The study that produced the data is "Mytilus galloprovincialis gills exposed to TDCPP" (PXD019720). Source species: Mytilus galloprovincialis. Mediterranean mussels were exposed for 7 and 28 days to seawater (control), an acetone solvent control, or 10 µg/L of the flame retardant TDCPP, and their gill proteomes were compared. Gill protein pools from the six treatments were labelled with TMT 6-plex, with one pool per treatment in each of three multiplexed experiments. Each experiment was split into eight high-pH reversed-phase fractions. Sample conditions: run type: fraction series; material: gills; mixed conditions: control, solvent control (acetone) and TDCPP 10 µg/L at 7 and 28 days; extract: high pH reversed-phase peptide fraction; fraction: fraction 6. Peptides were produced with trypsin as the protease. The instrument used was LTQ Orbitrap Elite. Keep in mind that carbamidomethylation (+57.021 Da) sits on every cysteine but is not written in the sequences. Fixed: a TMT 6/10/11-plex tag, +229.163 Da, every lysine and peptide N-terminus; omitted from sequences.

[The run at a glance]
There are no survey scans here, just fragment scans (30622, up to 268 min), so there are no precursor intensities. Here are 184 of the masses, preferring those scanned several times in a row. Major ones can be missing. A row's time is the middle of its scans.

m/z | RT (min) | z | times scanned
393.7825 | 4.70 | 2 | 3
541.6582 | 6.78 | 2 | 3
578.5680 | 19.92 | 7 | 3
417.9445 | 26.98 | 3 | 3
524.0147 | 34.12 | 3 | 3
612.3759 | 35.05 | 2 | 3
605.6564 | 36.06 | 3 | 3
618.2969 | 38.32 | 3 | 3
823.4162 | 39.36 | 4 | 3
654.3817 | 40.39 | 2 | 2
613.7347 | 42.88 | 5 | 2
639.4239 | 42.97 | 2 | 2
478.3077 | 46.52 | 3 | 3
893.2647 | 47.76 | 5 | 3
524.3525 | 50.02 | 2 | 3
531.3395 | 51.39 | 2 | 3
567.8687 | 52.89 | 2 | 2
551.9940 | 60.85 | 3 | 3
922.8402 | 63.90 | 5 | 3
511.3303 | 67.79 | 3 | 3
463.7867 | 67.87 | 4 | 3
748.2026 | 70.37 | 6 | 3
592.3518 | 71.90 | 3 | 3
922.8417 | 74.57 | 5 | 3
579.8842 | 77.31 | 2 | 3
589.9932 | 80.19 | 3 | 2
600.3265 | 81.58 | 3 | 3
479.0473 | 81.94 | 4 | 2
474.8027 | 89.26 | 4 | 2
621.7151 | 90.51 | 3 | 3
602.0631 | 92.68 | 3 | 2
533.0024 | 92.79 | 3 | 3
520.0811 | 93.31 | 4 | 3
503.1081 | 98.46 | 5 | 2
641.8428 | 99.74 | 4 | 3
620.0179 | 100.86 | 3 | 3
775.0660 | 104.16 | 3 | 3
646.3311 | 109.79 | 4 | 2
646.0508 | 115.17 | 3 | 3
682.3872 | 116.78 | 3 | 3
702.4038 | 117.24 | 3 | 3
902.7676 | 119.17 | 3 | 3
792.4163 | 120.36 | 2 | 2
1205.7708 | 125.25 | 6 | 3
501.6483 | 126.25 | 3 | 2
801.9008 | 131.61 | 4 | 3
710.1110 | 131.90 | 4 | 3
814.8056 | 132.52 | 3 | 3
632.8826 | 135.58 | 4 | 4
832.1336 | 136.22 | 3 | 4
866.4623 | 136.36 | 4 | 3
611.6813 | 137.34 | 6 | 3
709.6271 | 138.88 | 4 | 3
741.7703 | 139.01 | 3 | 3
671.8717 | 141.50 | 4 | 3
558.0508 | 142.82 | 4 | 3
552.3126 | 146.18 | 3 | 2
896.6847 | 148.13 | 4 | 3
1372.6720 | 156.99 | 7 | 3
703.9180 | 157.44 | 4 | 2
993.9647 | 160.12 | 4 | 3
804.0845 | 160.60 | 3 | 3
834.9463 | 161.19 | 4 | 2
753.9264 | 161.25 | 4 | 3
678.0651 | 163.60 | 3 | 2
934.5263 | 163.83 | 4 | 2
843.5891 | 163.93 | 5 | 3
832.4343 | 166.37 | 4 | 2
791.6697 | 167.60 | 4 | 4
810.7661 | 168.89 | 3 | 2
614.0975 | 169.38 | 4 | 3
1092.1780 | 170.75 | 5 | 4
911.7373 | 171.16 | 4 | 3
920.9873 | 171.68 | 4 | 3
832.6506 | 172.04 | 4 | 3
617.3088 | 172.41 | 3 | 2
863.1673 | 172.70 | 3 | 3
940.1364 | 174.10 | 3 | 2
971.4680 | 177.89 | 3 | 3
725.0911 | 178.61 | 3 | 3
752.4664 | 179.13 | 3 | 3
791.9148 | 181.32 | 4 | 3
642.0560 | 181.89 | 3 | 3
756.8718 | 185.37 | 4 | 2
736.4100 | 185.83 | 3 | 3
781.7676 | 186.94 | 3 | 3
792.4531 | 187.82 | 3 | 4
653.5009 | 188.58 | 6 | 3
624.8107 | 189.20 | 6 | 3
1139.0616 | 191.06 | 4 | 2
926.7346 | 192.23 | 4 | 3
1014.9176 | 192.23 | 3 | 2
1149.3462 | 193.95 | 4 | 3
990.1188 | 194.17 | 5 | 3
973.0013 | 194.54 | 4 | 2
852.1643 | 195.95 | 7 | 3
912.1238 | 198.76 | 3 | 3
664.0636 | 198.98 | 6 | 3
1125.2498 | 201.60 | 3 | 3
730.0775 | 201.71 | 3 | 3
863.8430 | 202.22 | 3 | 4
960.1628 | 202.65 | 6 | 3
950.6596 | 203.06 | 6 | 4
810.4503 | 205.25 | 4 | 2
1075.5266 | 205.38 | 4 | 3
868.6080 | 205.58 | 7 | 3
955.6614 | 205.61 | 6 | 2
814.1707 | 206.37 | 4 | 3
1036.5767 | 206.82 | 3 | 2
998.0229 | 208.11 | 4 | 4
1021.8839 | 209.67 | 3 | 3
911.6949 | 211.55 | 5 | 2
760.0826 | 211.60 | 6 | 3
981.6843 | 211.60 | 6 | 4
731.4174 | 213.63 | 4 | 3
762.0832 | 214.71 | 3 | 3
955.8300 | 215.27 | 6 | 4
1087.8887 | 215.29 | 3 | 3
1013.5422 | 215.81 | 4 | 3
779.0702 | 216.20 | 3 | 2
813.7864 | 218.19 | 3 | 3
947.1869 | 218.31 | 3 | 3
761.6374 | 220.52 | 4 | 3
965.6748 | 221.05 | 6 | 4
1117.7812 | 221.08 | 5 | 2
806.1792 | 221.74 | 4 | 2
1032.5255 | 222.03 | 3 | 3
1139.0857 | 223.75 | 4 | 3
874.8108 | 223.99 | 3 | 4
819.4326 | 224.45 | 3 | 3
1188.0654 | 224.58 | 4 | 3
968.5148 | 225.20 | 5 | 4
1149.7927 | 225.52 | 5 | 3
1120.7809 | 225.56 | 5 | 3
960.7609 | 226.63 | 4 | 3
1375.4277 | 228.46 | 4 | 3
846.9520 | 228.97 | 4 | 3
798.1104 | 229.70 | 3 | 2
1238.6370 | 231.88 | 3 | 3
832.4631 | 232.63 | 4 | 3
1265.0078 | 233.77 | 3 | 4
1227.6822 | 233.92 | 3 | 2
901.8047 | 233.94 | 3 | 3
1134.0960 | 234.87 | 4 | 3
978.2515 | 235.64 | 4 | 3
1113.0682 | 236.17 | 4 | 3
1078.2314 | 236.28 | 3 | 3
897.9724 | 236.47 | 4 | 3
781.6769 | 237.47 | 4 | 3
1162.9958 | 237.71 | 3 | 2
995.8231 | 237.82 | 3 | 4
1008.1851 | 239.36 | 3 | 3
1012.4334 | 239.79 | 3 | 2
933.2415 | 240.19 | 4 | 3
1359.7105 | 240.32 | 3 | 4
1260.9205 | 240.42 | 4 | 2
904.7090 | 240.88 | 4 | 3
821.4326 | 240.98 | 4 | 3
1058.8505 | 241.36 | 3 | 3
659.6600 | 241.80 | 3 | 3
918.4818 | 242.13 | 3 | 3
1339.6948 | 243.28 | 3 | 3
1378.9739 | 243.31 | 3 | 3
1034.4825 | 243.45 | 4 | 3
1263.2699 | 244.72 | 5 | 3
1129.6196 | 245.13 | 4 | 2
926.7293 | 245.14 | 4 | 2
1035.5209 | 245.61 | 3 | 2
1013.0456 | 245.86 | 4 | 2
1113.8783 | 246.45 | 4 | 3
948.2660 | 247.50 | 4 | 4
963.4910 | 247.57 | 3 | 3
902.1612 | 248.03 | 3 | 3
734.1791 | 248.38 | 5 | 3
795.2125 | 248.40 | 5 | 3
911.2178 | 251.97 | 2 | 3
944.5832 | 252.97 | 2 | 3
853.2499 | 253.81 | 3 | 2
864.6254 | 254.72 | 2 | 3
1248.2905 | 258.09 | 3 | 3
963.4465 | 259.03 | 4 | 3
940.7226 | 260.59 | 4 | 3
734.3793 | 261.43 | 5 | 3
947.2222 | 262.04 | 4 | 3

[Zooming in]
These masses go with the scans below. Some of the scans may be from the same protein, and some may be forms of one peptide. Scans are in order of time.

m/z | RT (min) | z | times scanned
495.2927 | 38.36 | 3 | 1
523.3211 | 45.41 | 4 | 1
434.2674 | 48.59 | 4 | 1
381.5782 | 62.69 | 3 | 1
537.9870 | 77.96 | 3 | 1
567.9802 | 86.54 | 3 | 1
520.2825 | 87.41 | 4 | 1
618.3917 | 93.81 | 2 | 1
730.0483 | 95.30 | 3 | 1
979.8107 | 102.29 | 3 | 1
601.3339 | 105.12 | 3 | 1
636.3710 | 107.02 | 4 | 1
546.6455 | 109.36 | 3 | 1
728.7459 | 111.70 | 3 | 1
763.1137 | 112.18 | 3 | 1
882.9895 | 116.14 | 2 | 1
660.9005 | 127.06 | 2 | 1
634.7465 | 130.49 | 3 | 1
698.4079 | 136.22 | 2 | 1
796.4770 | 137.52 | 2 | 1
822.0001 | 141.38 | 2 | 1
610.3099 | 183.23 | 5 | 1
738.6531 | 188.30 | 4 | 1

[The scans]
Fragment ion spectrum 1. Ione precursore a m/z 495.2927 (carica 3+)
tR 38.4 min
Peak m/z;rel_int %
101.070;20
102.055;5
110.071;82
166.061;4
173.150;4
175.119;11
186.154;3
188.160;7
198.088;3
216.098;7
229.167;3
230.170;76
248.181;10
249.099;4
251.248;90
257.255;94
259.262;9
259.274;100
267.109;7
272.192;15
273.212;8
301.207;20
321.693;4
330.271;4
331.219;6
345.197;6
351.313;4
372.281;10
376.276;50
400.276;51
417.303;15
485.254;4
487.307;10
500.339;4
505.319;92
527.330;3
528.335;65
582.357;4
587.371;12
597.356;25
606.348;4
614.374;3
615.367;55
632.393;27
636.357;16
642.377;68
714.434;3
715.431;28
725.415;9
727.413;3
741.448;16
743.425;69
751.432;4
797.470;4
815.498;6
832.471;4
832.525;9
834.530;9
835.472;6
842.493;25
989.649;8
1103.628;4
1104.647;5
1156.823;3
Putative IDs:
#1 AVQSQVHEK (99%)
From: VWFA domain-containing protein (MGAL_10B036222, A0A8B6BS30)
Ion assignments: 101.070: imm(Q); 102.055: imm(E); 110.071: imm(H); 198.088: internal QS-H2O; 216.098: internal QS; 230.170: cleaved tag; 249.099: internal HE-H2O; 267.109: internal HE; 273.212: a_1; 301.207: b_1; 321.693: y_3²⁺; 372.281: a_2; 376.276: y_1; 400.276: b_2; 487.307: y_2-H2O; 500.339: a_3; 505.319: y_2; 528.335: b_3; 587.371: a_4; 597.356: b_4-H2O; 615.367: b_4; 642.377: y_3; 715.431: a_5; 725.415: b_5-H2O; 741.448: y_4; 743.425: b_5; 842.493: b_6

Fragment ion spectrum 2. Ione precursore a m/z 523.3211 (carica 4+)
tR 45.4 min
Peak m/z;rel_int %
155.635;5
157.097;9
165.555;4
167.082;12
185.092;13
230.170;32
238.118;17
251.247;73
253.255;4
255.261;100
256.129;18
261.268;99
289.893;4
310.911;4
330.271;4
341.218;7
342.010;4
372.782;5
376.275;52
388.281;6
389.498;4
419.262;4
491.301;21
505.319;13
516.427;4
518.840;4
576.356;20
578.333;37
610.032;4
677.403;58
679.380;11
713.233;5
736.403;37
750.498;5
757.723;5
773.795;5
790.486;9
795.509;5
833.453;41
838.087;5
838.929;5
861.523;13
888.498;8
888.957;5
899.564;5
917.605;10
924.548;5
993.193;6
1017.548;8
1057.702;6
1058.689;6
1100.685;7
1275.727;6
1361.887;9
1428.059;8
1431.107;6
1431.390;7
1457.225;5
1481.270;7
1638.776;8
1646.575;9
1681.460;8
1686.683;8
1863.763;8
Putative IDs:
#1 KKEPSPGTSDK (99%)
From: Uncharacterized protein (MGAL_10B081404, A0A8B6EUJ0)
Ion assignments: 230.170: cleaved tag; 238.118: internal PGT-H2O; 256.129: internal PGT; 376.275: y_1; 491.301: y_2; 578.333: y_3; 679.380: y_4; 736.403: y_5; 833.453: y_6; 1017.548: y_8

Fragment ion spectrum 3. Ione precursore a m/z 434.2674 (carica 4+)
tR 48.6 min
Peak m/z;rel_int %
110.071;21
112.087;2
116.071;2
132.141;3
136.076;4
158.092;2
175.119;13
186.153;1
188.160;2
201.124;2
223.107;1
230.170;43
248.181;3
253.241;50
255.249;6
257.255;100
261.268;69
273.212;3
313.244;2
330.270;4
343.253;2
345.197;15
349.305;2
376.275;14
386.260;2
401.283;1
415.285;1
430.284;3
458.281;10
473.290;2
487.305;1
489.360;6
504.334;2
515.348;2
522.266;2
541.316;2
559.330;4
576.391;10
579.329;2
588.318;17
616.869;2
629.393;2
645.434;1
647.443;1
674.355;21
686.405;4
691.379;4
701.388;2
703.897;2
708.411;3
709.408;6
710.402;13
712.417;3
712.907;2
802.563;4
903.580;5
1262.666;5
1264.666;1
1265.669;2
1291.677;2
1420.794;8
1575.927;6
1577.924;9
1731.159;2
Putative IDs:
#1 DITDKGNKR (90%)
From: Uncharacterized protein (MGAL_10B081404, A0A8B6EUJ0)
Ion assignments: 112.087: imm(R-NH3); 158.092: y_1-NH3; 175.119: y_1; 230.170: cleaved tag; 345.197: b_1; 430.284: a_2; 458.281: b_2; 515.348: y_2-NH3; 541.316: b_3-H2O; 559.330: b_3; 629.393: y_3-NH3; 674.355: b_4

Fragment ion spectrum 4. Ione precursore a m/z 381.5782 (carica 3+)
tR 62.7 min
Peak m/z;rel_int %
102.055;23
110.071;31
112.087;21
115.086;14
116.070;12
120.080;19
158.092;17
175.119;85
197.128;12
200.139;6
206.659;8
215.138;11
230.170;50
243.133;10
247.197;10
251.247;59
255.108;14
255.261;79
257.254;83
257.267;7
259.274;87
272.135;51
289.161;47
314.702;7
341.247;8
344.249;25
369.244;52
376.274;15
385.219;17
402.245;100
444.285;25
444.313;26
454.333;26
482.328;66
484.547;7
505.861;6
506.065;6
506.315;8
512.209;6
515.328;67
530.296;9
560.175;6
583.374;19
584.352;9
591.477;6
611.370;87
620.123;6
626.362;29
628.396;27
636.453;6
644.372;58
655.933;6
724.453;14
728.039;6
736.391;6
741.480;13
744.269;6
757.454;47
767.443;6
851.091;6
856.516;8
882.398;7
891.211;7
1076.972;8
Putative IDs:
#1 RIEIINR (95%)
From: Fucolectin tachylectin-4 pentraxin-1 domain-containing protein (MGAL_10B064870, A0A8B6HN14)
Ion assignments: 102.055: imm(E); 112.087: imm(R-NH3); 158.092: y_1-NH3; 175.119: y_1; 215.138: internal IE-CO; 230.170: cleaved tag; 243.133: internal IE; 272.135: y_2-NH3; 289.161: y_2; 314.702: b_3²⁺; 385.219: y_3-NH3; 402.245: y_3; 482.328: b_2-NH3; 515.328: y_4; 611.370: b_3-NH3; 626.362: y_5-H2O; 628.396: b_3; 644.372: y_5; 724.453: b_4-NH3; 741.480: b_4; 757.454: y_6

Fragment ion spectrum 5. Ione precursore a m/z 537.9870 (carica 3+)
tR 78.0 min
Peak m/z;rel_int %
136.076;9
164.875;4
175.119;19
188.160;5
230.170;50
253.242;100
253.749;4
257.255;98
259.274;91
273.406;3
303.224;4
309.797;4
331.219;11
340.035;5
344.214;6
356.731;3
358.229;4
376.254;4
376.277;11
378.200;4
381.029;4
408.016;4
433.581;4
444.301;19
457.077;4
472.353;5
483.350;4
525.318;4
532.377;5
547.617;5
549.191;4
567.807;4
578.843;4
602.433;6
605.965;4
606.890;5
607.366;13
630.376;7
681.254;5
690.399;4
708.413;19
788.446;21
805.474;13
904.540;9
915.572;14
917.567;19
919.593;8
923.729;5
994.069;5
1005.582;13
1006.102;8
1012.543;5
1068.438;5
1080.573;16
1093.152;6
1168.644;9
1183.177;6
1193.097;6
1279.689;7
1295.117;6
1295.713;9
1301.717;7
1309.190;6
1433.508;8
Putative IDs:
#1 TIYTVGTDKR (99%)
From: EML-like second beta-propeller domain-containing protein (MGAL_10B092170B, A0A8B6GWZ7)
Ion assignments: 136.076: imm(Y); 175.119: y_1; 230.170: cleaved tag; 303.224: a_1; 331.219: b_1; 378.200: internal IYT; 444.301: b_2; 532.377: y_2; 607.366: b_3; 630.376: y_3-NH3; 690.399: b_4-H2O; 708.413: b_4; 788.446: y_5-NH3; 805.474: y_5; 904.540: y_6; 1005.582: y_7; 1080.573: b_8; 1168.644: y_8

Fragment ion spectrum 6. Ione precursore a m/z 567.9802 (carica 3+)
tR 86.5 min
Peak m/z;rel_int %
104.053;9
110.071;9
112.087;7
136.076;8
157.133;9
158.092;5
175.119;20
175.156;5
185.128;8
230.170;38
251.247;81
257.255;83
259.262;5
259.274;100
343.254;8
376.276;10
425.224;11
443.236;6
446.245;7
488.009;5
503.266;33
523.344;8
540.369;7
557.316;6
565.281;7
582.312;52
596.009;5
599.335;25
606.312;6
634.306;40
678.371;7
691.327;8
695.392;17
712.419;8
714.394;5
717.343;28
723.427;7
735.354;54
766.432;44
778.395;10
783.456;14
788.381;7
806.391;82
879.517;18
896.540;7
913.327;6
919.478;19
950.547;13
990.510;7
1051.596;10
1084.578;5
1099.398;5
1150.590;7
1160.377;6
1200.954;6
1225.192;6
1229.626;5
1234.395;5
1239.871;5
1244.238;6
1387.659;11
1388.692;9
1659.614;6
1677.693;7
Putative IDs:
#1 SEGMTALAIGPNRR (99%)
From: EML-like second beta-propeller domain-containing protein (MGAL_10B092170B, A0A8B6GWZ7)
Ion assignments: 104.053: imm(M); 112.087: imm(R-NH3); 157.133: internal AL-CO; 158.092: y_1-NH3; 175.119: y_1; 185.128: internal AL; 230.170: cleaved tag; 425.224: internal GPNR; 446.245: b_2; 503.266: b_3; 582.312: y_5-NH3; 599.335: y_5; 606.312: a_4; 634.306: b_4; 695.392: y_6-NH3; 712.419: y_6; 717.343: b_5-H2O; 735.354: b_5; 766.432: y_7-NH3; 778.395: a_6; 783.456: y_7; 788.381: b_6-H2O; 806.391: b_6; 879.517: y_8-NH3; 896.540: y_8; 919.478: b_7; 950.547: y_9-NH3; 990.510: b_8; 1051.596: y_10-NH3

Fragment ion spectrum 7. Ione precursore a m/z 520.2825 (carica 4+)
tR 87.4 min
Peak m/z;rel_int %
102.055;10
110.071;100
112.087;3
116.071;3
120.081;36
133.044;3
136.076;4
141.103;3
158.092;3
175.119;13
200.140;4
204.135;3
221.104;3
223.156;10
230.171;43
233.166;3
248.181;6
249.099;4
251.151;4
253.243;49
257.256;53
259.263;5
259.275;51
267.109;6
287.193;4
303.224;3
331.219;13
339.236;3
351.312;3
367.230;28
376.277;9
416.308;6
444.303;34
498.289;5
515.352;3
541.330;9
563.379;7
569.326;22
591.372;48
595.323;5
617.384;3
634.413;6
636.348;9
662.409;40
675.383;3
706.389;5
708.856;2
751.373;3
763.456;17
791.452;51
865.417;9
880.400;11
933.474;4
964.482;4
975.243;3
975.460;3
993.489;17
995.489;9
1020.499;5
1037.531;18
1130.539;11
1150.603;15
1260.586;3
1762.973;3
Putative IDs:
#1 TIFAEHLSEECKR (99%)
From: Large subunit ribosomal protein L3e (MGAL_10B086701, A0A8B6D622)
Ion assignments: 102.055: imm(E); 110.071: imm(H); 112.087: imm(R-NH3); 120.081: imm(F); 133.044: imm(C(cam)); 158.092: y_1-NH3; 175.119: y_1; 223.156: internal HL-CO; 230.171: cleaved tag; 249.099: internal EH-H2O; 251.151: internal HL; 267.109: internal EH; 303.224: a_1; 331.219: b_1; 416.308: a_2; 444.303: b_2; 515.352: y_2-NH3; 563.379: a_3; 591.372: b_3; 634.413: a_4; 662.409: b_4; 675.383: y_3-NH3; 708.856: y_9²⁺; 763.456: a_5; 791.452: b_5; 933.474: y_5-NH3; 1020.499: y_6-NH3; 1037.531: y_6; 1150.603: y_7

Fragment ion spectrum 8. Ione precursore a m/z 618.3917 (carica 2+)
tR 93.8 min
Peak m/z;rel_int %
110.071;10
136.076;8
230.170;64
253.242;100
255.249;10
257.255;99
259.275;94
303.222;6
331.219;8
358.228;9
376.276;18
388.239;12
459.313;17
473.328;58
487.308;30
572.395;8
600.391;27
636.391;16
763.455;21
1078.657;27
Putative IDs:
#1 TGVIYPK (95%)
From: Protocadherin Fat 4 (MGAL_10B040811, A0A8B6CNR6)
Ion assignments: 136.076: imm(Y); 230.170: cleaved tag; 303.222: a_1; 331.219: b_1; 376.276: y_1; 388.239: b_2; 459.313: a_3; 473.328: y_2; 487.308: b_3; 572.395: a_4; 600.391: b_4; 636.391: y_3; 763.455: b_5

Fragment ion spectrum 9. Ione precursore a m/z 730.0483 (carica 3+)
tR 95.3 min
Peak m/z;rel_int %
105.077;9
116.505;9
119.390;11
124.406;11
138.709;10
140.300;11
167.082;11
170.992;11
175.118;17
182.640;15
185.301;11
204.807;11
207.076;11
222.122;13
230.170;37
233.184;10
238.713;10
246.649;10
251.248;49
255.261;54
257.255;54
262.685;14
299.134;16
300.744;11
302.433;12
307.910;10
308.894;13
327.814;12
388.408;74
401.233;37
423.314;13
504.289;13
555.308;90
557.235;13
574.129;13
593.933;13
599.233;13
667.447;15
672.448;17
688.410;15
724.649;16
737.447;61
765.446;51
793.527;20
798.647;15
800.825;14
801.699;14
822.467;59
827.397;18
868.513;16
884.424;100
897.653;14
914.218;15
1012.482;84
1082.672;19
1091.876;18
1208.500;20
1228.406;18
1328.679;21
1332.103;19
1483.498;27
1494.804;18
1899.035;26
Putative IDs:
#1 GNPGPIGPSGIQGPSGPQGER (90%)
From: Collagen, type I, alpha (MGAL_10B045976, A0A8B6F890)
Ion assignments: 175.118: y_1; 230.170: cleaved tag; 299.134: internal GPSG; 401.233: b_2; 555.308: b_4; 737.447: a_6; 765.446: b_6; 822.467: b_7; 827.397: y_8; 884.424: y_9; 1012.482: y_10

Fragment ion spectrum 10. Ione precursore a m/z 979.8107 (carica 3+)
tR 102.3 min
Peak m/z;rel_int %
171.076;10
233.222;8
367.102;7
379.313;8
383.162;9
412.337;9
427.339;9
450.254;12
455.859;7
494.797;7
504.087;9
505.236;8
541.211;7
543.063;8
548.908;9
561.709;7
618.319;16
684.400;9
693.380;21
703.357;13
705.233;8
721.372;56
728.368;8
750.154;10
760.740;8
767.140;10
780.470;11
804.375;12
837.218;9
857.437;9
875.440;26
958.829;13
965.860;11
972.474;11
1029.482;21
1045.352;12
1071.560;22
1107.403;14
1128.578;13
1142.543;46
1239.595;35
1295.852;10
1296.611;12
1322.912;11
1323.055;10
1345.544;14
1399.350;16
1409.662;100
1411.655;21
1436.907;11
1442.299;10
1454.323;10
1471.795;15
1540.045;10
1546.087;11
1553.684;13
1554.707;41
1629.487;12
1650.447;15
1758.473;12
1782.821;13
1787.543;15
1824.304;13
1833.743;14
Putative IDs:
#1 GYP(+15.99)GTPGPVGQQGSP(+15.99)GPP(+15.99)GPAGEIGSEGR (70%)
From: Collagen, type I, alpha (MGAL_10B045976, A0A8B6F890), if the peptide is right
Ion assignments: 171.076: internal P(+15.99)G; 450.254: b_2; 505.236: y_5; 618.319: y_6; 693.380: a_5; 703.357: b_5-H2O; 721.372: b_5; 804.375: y_8; 857.437: b_7-H2O; 875.440: b_7; 972.474: y_10; 1029.482: y_11; 1071.560: b_9; 1128.578: b_10; 1142.543: y_12; 1239.595: y_13; 1296.611: y_14; 1409.662: y_15

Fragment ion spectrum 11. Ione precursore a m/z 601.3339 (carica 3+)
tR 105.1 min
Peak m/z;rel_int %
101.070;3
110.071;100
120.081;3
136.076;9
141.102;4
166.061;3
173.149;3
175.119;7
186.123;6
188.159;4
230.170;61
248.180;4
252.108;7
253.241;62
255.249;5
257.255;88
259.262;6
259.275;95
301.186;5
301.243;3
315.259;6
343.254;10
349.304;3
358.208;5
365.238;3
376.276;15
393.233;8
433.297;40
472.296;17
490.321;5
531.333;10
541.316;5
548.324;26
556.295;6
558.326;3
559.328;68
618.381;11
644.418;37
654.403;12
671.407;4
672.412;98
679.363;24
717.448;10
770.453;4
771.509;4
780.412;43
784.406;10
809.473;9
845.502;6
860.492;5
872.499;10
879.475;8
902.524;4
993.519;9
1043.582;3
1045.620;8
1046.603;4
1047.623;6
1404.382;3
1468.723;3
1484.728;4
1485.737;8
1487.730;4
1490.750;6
Putative IDs:
#1 LESIHNVTMDGK (99%)
From: MAGUK p55 subfamily member 6 (MGAL_10B005294, A0A8B6DCW7)
Ion assignments: 110.071: imm(H); 230.170: cleaved tag; 252.108: internal HN; 315.259: a_1; 343.254: b_1; 376.276: y_1; 433.297: y_2; 472.296: b_2; 531.333: a_3; 541.316: b_3-H2O; 548.324: y_3; 559.328: b_3; 644.418: a_4; 654.403: b_4-H2O; 672.412: b_4; 679.363: y_4; 780.412: y_5; 809.473: b_5; 879.475: y_6; 993.519: y_7

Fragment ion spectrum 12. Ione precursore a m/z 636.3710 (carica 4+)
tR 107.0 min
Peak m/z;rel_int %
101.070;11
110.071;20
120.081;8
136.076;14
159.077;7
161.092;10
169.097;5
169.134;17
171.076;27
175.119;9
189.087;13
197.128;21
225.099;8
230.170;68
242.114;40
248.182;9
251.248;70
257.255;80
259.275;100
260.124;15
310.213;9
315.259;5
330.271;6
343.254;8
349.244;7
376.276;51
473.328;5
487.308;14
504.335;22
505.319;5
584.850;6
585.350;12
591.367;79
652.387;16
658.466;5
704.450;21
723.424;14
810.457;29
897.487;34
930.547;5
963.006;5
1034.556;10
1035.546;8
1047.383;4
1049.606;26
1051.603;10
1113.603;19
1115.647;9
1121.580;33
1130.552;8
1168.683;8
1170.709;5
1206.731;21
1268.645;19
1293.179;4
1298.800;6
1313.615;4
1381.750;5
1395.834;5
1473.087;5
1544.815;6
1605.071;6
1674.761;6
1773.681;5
Putative IDs:
#1 KAHIMEIQVN(+0.98)GGTISQK (75%)
From: Large subunit ribosomal protein L3e (MGAL_10B086701, A0A8B6D622), if the peptide is right
Ion assignments: 101.070: imm(Q); 110.071: imm(H); 230.170: cleaved tag; 376.276: y_1; 487.308: y_2-NH3; 504.335: y_2; 584.850: b_6²⁺; 591.367: y_3; 658.466: b_2; 704.450: y_4; 1168.683: b_6

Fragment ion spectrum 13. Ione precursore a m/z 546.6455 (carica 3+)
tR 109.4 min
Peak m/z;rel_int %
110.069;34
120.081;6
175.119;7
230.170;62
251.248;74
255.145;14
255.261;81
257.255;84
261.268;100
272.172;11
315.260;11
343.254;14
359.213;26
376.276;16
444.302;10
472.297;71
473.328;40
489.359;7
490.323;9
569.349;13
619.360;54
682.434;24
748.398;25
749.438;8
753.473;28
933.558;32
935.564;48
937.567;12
Putative IDs:
#1 EIPIAHETFVPR (99%)
From: Nuclear pore complex protein Nup153 (MGAL_10B040306, A0A8B6EHC8)
Ion assignments: 120.081: imm(F); 175.119: y_1; 230.170: cleaved tag; 255.145: y_2-NH3; 272.172: y_2; 359.213: b_1; 444.302: a_2; 472.297: b_2; 569.349: b_3; 619.360: y_5; 682.434: b_4; 748.398: y_6; 753.473: b_5

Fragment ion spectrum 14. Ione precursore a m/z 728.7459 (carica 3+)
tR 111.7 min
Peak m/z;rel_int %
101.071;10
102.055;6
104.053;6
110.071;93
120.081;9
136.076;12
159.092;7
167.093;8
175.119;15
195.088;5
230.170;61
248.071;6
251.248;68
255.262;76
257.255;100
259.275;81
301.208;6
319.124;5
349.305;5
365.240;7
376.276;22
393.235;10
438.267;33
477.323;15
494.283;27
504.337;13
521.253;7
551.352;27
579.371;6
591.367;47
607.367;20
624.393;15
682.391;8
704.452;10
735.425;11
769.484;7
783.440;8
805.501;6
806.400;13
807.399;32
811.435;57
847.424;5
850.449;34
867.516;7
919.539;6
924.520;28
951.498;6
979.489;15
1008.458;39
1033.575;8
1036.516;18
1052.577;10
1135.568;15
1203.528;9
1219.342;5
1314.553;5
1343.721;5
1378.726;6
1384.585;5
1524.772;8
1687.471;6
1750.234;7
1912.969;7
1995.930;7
Putative IDs:
#1 AHIMEIQVNGGTISQK (99%)
From: Large subunit ribosomal protein L3e (MGAL_10B086701, A0A8B6D622)
Ion assignments: 101.071: imm(Q); 102.055: imm(E); 104.053: imm(M); 110.071: imm(H); 230.170: cleaved tag; 301.208: b_1; 376.276: y_1; 438.267: b_2; 504.337: y_2; 551.352: b_3; 591.367: y_3; 682.391: b_4; 704.452: y_4; 783.440: a_5; 805.501: y_5; 811.435: b_5; 919.539: y_7; 924.520: b_6; 1052.577: b_7

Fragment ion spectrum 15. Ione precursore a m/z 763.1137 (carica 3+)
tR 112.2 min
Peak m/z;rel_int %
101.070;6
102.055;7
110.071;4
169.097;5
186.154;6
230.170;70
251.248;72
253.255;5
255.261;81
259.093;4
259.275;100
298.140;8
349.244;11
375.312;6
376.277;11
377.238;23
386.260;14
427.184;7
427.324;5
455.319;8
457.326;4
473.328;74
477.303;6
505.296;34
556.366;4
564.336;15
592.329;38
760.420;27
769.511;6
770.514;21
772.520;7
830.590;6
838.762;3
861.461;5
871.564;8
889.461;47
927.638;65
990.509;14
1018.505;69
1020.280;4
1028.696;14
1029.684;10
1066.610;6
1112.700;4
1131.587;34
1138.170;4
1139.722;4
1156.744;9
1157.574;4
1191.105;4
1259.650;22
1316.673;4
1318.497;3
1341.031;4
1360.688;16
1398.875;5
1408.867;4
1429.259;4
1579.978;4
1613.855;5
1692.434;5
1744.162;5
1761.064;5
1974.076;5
Putative IDs:
#1 FQSPAEELQTPKPK (99%)
From: Uncharacterized protein (MGAL_10B081404, A0A8B6EUJ0)
Ion assignments: 101.070: imm(Q); 102.055: imm(E); 169.097: internal PA; 230.170: cleaved tag; 259.093: internal EE; 298.140: internal PAE; 349.244: a_1; 376.277: y_1; 377.238: b_1; 427.184: internal PAEE; 455.319: y_2-H2O; 473.328: y_2; 477.303: a_2; 505.296: b_2; 556.366: internal TPK; 564.336: a_3; 592.329: b_3; 760.420: b_5; 830.590: y_3; 861.461: a_6; 889.461: b_6; 927.638: y_4; 990.509: a_7; 1018.505: b_7; 1028.696: y_5; 1131.587: b_8; 1139.722: y_6-NH3; 1156.744: y_6; 1259.650: b_9; 1360.688: b_10; 1398.875: y_8

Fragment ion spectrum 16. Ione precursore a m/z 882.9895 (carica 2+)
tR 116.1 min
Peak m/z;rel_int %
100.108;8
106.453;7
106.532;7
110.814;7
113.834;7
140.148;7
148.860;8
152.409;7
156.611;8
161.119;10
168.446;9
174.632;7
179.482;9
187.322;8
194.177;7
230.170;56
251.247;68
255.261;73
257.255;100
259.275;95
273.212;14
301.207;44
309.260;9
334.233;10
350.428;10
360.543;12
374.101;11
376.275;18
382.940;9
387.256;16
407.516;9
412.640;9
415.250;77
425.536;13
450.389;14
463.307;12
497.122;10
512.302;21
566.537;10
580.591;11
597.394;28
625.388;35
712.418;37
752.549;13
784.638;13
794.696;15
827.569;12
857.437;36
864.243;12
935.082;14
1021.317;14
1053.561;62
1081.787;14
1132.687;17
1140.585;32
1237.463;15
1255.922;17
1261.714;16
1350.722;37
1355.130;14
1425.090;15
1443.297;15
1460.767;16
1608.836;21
Putative IDs:
#1 ANPLSPVYCASK (99%)
From: 15-hydroxyprostaglandin dehydrogenase [NAD(+)] (MGAL_10B088488, A0A8B6E0Z9)
Ion assignments: 230.170: cleaved tag; 273.212: a_1; 301.207: b_1; 376.275: y_1; 387.256: a_2; 415.250: b_2; 463.307: y_2; 512.302: b_3; 597.394: a_4; 625.388: b_4; 712.418: b_5; 857.437: y_5; 1053.561: y_7; 1140.585: y_8; 1350.722: y_10

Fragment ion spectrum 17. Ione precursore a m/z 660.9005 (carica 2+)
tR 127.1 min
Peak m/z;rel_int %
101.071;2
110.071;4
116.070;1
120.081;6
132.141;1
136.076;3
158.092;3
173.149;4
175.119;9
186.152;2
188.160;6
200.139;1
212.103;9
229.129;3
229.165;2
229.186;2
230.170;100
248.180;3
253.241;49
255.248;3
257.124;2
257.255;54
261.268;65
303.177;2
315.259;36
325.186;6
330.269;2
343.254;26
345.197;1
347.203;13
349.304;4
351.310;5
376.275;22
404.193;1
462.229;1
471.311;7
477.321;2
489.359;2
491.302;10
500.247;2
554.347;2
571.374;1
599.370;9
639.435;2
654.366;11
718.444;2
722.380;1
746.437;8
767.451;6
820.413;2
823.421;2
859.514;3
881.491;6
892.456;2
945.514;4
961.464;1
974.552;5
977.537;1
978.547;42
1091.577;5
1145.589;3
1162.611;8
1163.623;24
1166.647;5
Putative IDs:
#1 IPNLYDK (98%)
From: Proto-oncogene C-crk (MGAL_10B014423, A0A8B6EKI7)
Ion assignments: 136.076: imm(Y); 230.170: cleaved tag; 315.259: a_1; 325.186: internal PNL; 343.254: b_1; 376.275: y_1; 491.302: y_2; 554.347: b_3; 654.366: y_3; 767.451: y_4; 881.491: y_5; 945.514: b_6; 978.547: y_6
Likely interfering peptide: IQQFIDTAR [z=2] - 175.119: y_1; 347.203: y_3; 462.229: y_4; 471.311: b_2; 599.370: b_3; 722.380: y_6; 746.437: b_4; 974.552: b_6

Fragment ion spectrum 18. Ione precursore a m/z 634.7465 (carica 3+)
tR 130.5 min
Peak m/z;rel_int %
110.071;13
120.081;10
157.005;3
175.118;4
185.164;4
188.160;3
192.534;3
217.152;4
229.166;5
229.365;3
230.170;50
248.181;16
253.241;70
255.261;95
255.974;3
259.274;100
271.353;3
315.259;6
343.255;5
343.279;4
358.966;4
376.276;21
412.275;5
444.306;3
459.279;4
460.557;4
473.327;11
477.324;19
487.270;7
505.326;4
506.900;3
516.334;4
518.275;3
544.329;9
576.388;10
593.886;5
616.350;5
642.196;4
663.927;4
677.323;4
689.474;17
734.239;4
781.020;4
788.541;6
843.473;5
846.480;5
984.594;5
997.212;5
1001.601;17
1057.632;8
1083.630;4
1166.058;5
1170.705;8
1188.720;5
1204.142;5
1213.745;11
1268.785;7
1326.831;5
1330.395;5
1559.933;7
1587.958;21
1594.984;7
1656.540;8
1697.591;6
Putative IDs:
#1 LEKGDIVLVTK (99%)
From: Proto-oncogene C-crk (MGAL_10B014423, A0A8B6EKI7)
Ion assignments: 230.170: cleaved tag; 315.259: a_1; 343.255: b_1; 376.276: y_1; 444.306: a_2; 477.324: y_2; 576.388: y_3; 663.927: b_8²⁺; 689.474: y_4; 788.541: y_5; 984.594: b_5-NH3; 1001.601: b_5; 1213.745: b_7; 1326.831: b_8

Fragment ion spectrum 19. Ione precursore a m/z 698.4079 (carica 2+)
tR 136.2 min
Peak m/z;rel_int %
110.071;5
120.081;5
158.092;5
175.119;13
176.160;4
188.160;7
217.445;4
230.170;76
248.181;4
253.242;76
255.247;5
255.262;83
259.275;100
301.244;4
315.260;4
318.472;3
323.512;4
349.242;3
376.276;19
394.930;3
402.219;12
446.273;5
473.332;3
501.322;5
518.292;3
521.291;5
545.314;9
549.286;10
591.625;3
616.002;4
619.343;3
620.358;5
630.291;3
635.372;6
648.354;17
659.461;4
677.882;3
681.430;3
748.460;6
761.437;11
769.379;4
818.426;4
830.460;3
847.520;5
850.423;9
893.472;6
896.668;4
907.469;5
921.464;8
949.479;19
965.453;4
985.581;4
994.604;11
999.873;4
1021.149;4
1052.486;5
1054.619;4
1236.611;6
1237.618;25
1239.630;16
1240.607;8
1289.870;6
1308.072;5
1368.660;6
Putative IDs:
#1 GDFVLCVK (99%)
From: Proto-oncogene C-crk (MGAL_10B014423, A0A8B6EKI7)
Ion assignments: 120.081: imm(F); 230.170: cleaved tag; 376.276: y_1; 402.219: b_2; 521.291: a_3; 549.286: b_3; 620.358: a_4; 635.372: y_3; 648.354: b_4; 748.460: y_4; 761.437: b_5; 847.520: y_5; 893.472: a_6; 921.464: b_6; 994.604: y_6

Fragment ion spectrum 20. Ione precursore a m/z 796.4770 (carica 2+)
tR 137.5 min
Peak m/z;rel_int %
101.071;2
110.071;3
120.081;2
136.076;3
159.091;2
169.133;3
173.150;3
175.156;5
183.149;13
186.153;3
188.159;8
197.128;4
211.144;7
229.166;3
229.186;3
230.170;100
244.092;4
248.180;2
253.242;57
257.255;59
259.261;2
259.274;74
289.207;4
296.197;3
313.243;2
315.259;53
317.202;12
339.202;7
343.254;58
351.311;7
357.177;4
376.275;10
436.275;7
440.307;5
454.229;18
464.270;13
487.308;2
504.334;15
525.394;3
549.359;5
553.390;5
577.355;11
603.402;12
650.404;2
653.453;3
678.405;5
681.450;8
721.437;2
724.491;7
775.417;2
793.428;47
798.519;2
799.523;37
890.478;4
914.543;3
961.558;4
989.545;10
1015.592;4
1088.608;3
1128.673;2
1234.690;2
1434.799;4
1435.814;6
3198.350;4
Putative IDs:
#1 SFLTDPVVQK (99%)
From: MAGUK p55 subfamily member 6 (MGAL_10B005294, A0A8B6DCW7)
Ion assignments: 101.071: imm(Q); 120.081: imm(F); 230.170: cleaved tag; 289.207: a_1; 296.197: internal PVV; 317.202: b_1; 376.275: y_1; 436.275: a_2; 464.270: b_2; 487.308: y_2-NH3; 504.334: y_2; 549.359: a_3; 577.355: b_3; 603.402: y_3; 650.404: a_4; 678.405: b_4; 775.417: b_5-H2O; 793.428: b_5; 799.523: y_5; 890.478: b_6; 914.543: y_6; 961.558: a_7; 989.545: b_7; 1015.592: y_7; 1088.608: b_8; 1128.673: y_8

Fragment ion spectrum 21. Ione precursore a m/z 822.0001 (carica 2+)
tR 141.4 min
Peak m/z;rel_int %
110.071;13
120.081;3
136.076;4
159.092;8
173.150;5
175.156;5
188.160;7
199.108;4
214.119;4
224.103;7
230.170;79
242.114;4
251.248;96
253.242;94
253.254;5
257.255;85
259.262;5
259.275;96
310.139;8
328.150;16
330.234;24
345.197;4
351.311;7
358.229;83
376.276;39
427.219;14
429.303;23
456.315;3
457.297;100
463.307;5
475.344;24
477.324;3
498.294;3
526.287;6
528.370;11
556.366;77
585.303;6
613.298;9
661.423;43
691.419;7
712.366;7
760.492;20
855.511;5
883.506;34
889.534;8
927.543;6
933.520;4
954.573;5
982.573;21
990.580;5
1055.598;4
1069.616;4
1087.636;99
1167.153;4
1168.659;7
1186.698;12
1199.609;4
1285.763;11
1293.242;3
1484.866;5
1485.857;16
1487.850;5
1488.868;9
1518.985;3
Putative IDs:
#1 QVVPTEVWVK (99%)
From: Adenylate kinase (MGAL_10B092028, A0A8B6H7L7)
Ion assignments: 159.092: imm(W); 199.108: internal PT; 230.170: cleaved tag; 310.139: internal PTE-H2O; 328.150: internal PTE; 330.234: a_1; 358.229: b_1; 376.276: y_1; 427.219: internal VPTE; 429.303: a_2; 457.297: b_2; 475.344: y_2; 528.370: a_3; 556.366: b_3; 613.298: internal PTEVW; 661.423: y_3; 712.366: internal PTEVWV; 760.492: y_4; 855.511: a_6; 883.506: b_6; 889.534: y_5; 982.573: b_7; 990.580: y_6; 1069.616: y_7-H2O; 1087.636: y_7; 1168.659: b_8; 1186.698: y_8; 1285.763: y_9

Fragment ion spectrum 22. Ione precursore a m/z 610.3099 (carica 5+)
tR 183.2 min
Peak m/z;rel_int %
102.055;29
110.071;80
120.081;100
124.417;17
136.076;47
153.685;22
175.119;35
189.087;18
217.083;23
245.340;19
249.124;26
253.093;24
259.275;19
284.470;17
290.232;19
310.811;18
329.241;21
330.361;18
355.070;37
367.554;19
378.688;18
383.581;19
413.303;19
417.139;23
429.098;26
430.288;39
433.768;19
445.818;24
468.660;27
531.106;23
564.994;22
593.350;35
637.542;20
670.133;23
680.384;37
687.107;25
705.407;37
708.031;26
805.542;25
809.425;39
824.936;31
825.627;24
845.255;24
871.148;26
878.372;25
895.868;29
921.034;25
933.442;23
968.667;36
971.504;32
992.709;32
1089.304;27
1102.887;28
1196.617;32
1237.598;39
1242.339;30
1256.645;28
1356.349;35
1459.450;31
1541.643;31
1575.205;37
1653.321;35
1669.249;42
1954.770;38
Putative IDs:
#1 VTYSEFTQLIHDFHEEHALQAFR (90%)
From: dolichyl-diphosphooligosaccharide--protein glycotransferase (MGAL_10B040928, A0A8B6GD52)
Ion assignments: 102.055: imm(E); 110.071: imm(H); 120.081: imm(F); 136.076: imm(Y); 175.119: y_1; 329.241: b_1; 430.288: b_2; 593.350: b_3; 680.384: b_4; 705.407: y_6; 809.425: b_5; 971.504: y_8; 1237.598: y_10

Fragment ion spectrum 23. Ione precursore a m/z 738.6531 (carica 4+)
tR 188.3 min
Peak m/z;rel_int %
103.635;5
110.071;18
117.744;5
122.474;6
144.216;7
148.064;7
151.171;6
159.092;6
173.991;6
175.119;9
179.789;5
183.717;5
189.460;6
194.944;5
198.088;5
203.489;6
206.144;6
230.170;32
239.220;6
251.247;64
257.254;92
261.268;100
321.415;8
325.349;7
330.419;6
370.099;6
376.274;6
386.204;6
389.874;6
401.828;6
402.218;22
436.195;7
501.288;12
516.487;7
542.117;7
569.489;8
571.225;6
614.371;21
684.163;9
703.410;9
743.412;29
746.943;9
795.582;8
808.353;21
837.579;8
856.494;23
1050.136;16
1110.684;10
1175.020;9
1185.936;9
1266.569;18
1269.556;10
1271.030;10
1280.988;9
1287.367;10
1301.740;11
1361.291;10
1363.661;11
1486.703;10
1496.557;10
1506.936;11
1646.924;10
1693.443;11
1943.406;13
Putative IDs:
#1 GDVLELISKDEKEWWTCR (90%)
From: Proto-oncogene C-crk (MGAL_10B014423, A0A8B6EKI7)
Ion assignments: 159.092: imm(W); 175.119: y_1; 230.170: cleaved tag; 402.218: b_2; 436.195: y_3; 501.288: b_3; 614.371: b_4; 743.412: b_5; 808.353: y_5; 856.494: b_6

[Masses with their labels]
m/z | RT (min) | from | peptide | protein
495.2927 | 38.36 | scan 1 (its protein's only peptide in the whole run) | AVQSQVHEK | VWFA domain-containing protein (A0A8B6BS30) (rests on one peptide)
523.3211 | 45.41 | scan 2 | KKEPSPGTSDK | Uncharacterized protein (A0A8B6EUJ0)
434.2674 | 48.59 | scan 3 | DITDKGNKR | Uncharacterized protein (A0A8B6EUJ0)
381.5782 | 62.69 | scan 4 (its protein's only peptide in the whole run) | RIEIINR | Fucolectin tachylectin-4 pentraxin-1 domain-containing protein (A0A8B6HN14) (rests on one peptide)
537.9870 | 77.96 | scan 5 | TIYTVGTDKR | EML-like second beta-propeller domain-containing protein (A0A8B6GWZ7)
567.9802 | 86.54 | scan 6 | SEGMTALAIGPNRR | EML-like second beta-propeller domain-containing protein (A0A8B6GWZ7)
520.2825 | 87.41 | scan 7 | TIFAEHLSEECKR | Large subunit ribosomal protein L3e (A0A8B6D622)
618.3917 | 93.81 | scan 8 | TGVIYPK | Protocadherin Fat 4 (A0A8B6CNR6)
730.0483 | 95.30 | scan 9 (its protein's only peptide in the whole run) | GNPGPIGPSGIQGPSGPQGER | Collagen, type I, alpha (A0A8B6F890) (rests on one peptide)
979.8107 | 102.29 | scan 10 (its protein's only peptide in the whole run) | GYP(+15.99)GTPGPVGQQGSP(+15.99)GPP(+15.99)GPAGEIGSEGR (uncertain) | Collagen, type I, alpha (A0A8B6F890), if the peptide is right (rests on one peptide)
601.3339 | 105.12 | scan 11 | LESIHNVTMDGK | MAGUK p55 subfamily member 6 (A0A8B6DCW7)
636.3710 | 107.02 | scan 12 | KAHIMEIQVN(+0.98)GGTISQK (uncertain) | Large subunit ribosomal protein L3e (A0A8B6D622), if the peptide is right
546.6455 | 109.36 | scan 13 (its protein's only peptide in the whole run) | EIPIAHETFVPR | Nuclear pore complex protein Nup153 (A0A8B6EHC8) (rests on one peptide)
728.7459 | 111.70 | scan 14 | AHIMEIQVNGGTISQK | Large subunit ribosomal protein L3e (A0A8B6D622)
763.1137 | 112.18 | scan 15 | FQSPAEELQTPKPK | Uncharacterized protein (A0A8B6EUJ0)
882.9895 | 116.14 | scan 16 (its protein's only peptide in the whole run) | ANPLSPVYCASK | 15-hydroxyprostaglandin dehydrogenase [NAD(+)] (A0A8B6E0Z9) (rests on one peptide)
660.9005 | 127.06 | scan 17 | IPNLYDK | Proto-oncogene C-crk (A0A8B6EKI7)
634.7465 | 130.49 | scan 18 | LEKGDIVLVTK | Proto-oncogene C-crk (A0A8B6EKI7)
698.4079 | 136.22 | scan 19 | GDFVLCVK | Proto-oncogene C-crk (A0A8B6EKI7)
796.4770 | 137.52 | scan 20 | SFLTDPVVQK | MAGUK p55 subfamily member 6 (A0A8B6DCW7)
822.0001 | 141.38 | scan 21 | QVVPTEVWVK | Adenylate kinase (A0A8B6H7L7)
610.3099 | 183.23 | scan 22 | VTYSEFTQLIHDFHEEHALQAFR | dolichyl-diphosphooligosaccharide--protein glycotransferase (A0A8B6GD52)
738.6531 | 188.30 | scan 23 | GDVLELISKDEKEWWTCR | Proto-oncogene C-crk (A0A8B6EKI7)

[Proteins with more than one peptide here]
- Scans 2, 3 and 15: 3 peptides of Uncharacterized protein (MGAL_10B081404, A0A8B6EUJ0). These scans cover residues 28-38, 72-85 and 378-386 of its 403 residues.
- Scans 5 and 6: 2 peptides of EML-like second beta-propeller domain-containing protein (MGAL_10B092170B, A0A8B6GWZ7). These scans cover residues 115-128 and 599-608 of its 1274 residues.
- Scans 7 and 14: 2 peptides of Large subunit ribosomal protein L3e (MGAL_10B086701, A0A8B6D622). These scans cover residues 106-118 and 180-195 of its 405 residues. Scan 12 may belong here too.
- Scans 11 and 20: 2 peptides of MAGUK p55 subfamily member 6 (MGAL_10B005294, A0A8B6DCW7). These scans cover residues 42-51 and 438-449 of its 569 residues.
- Scans 17, 18, 19 and 23: 4 peptides of Proto-oncogene C-crk (MGAL_10B014423, A0A8B6EKI7). These scans cover residues 46-53, 130-147, 207-213 and 218-228 of its 391 residues.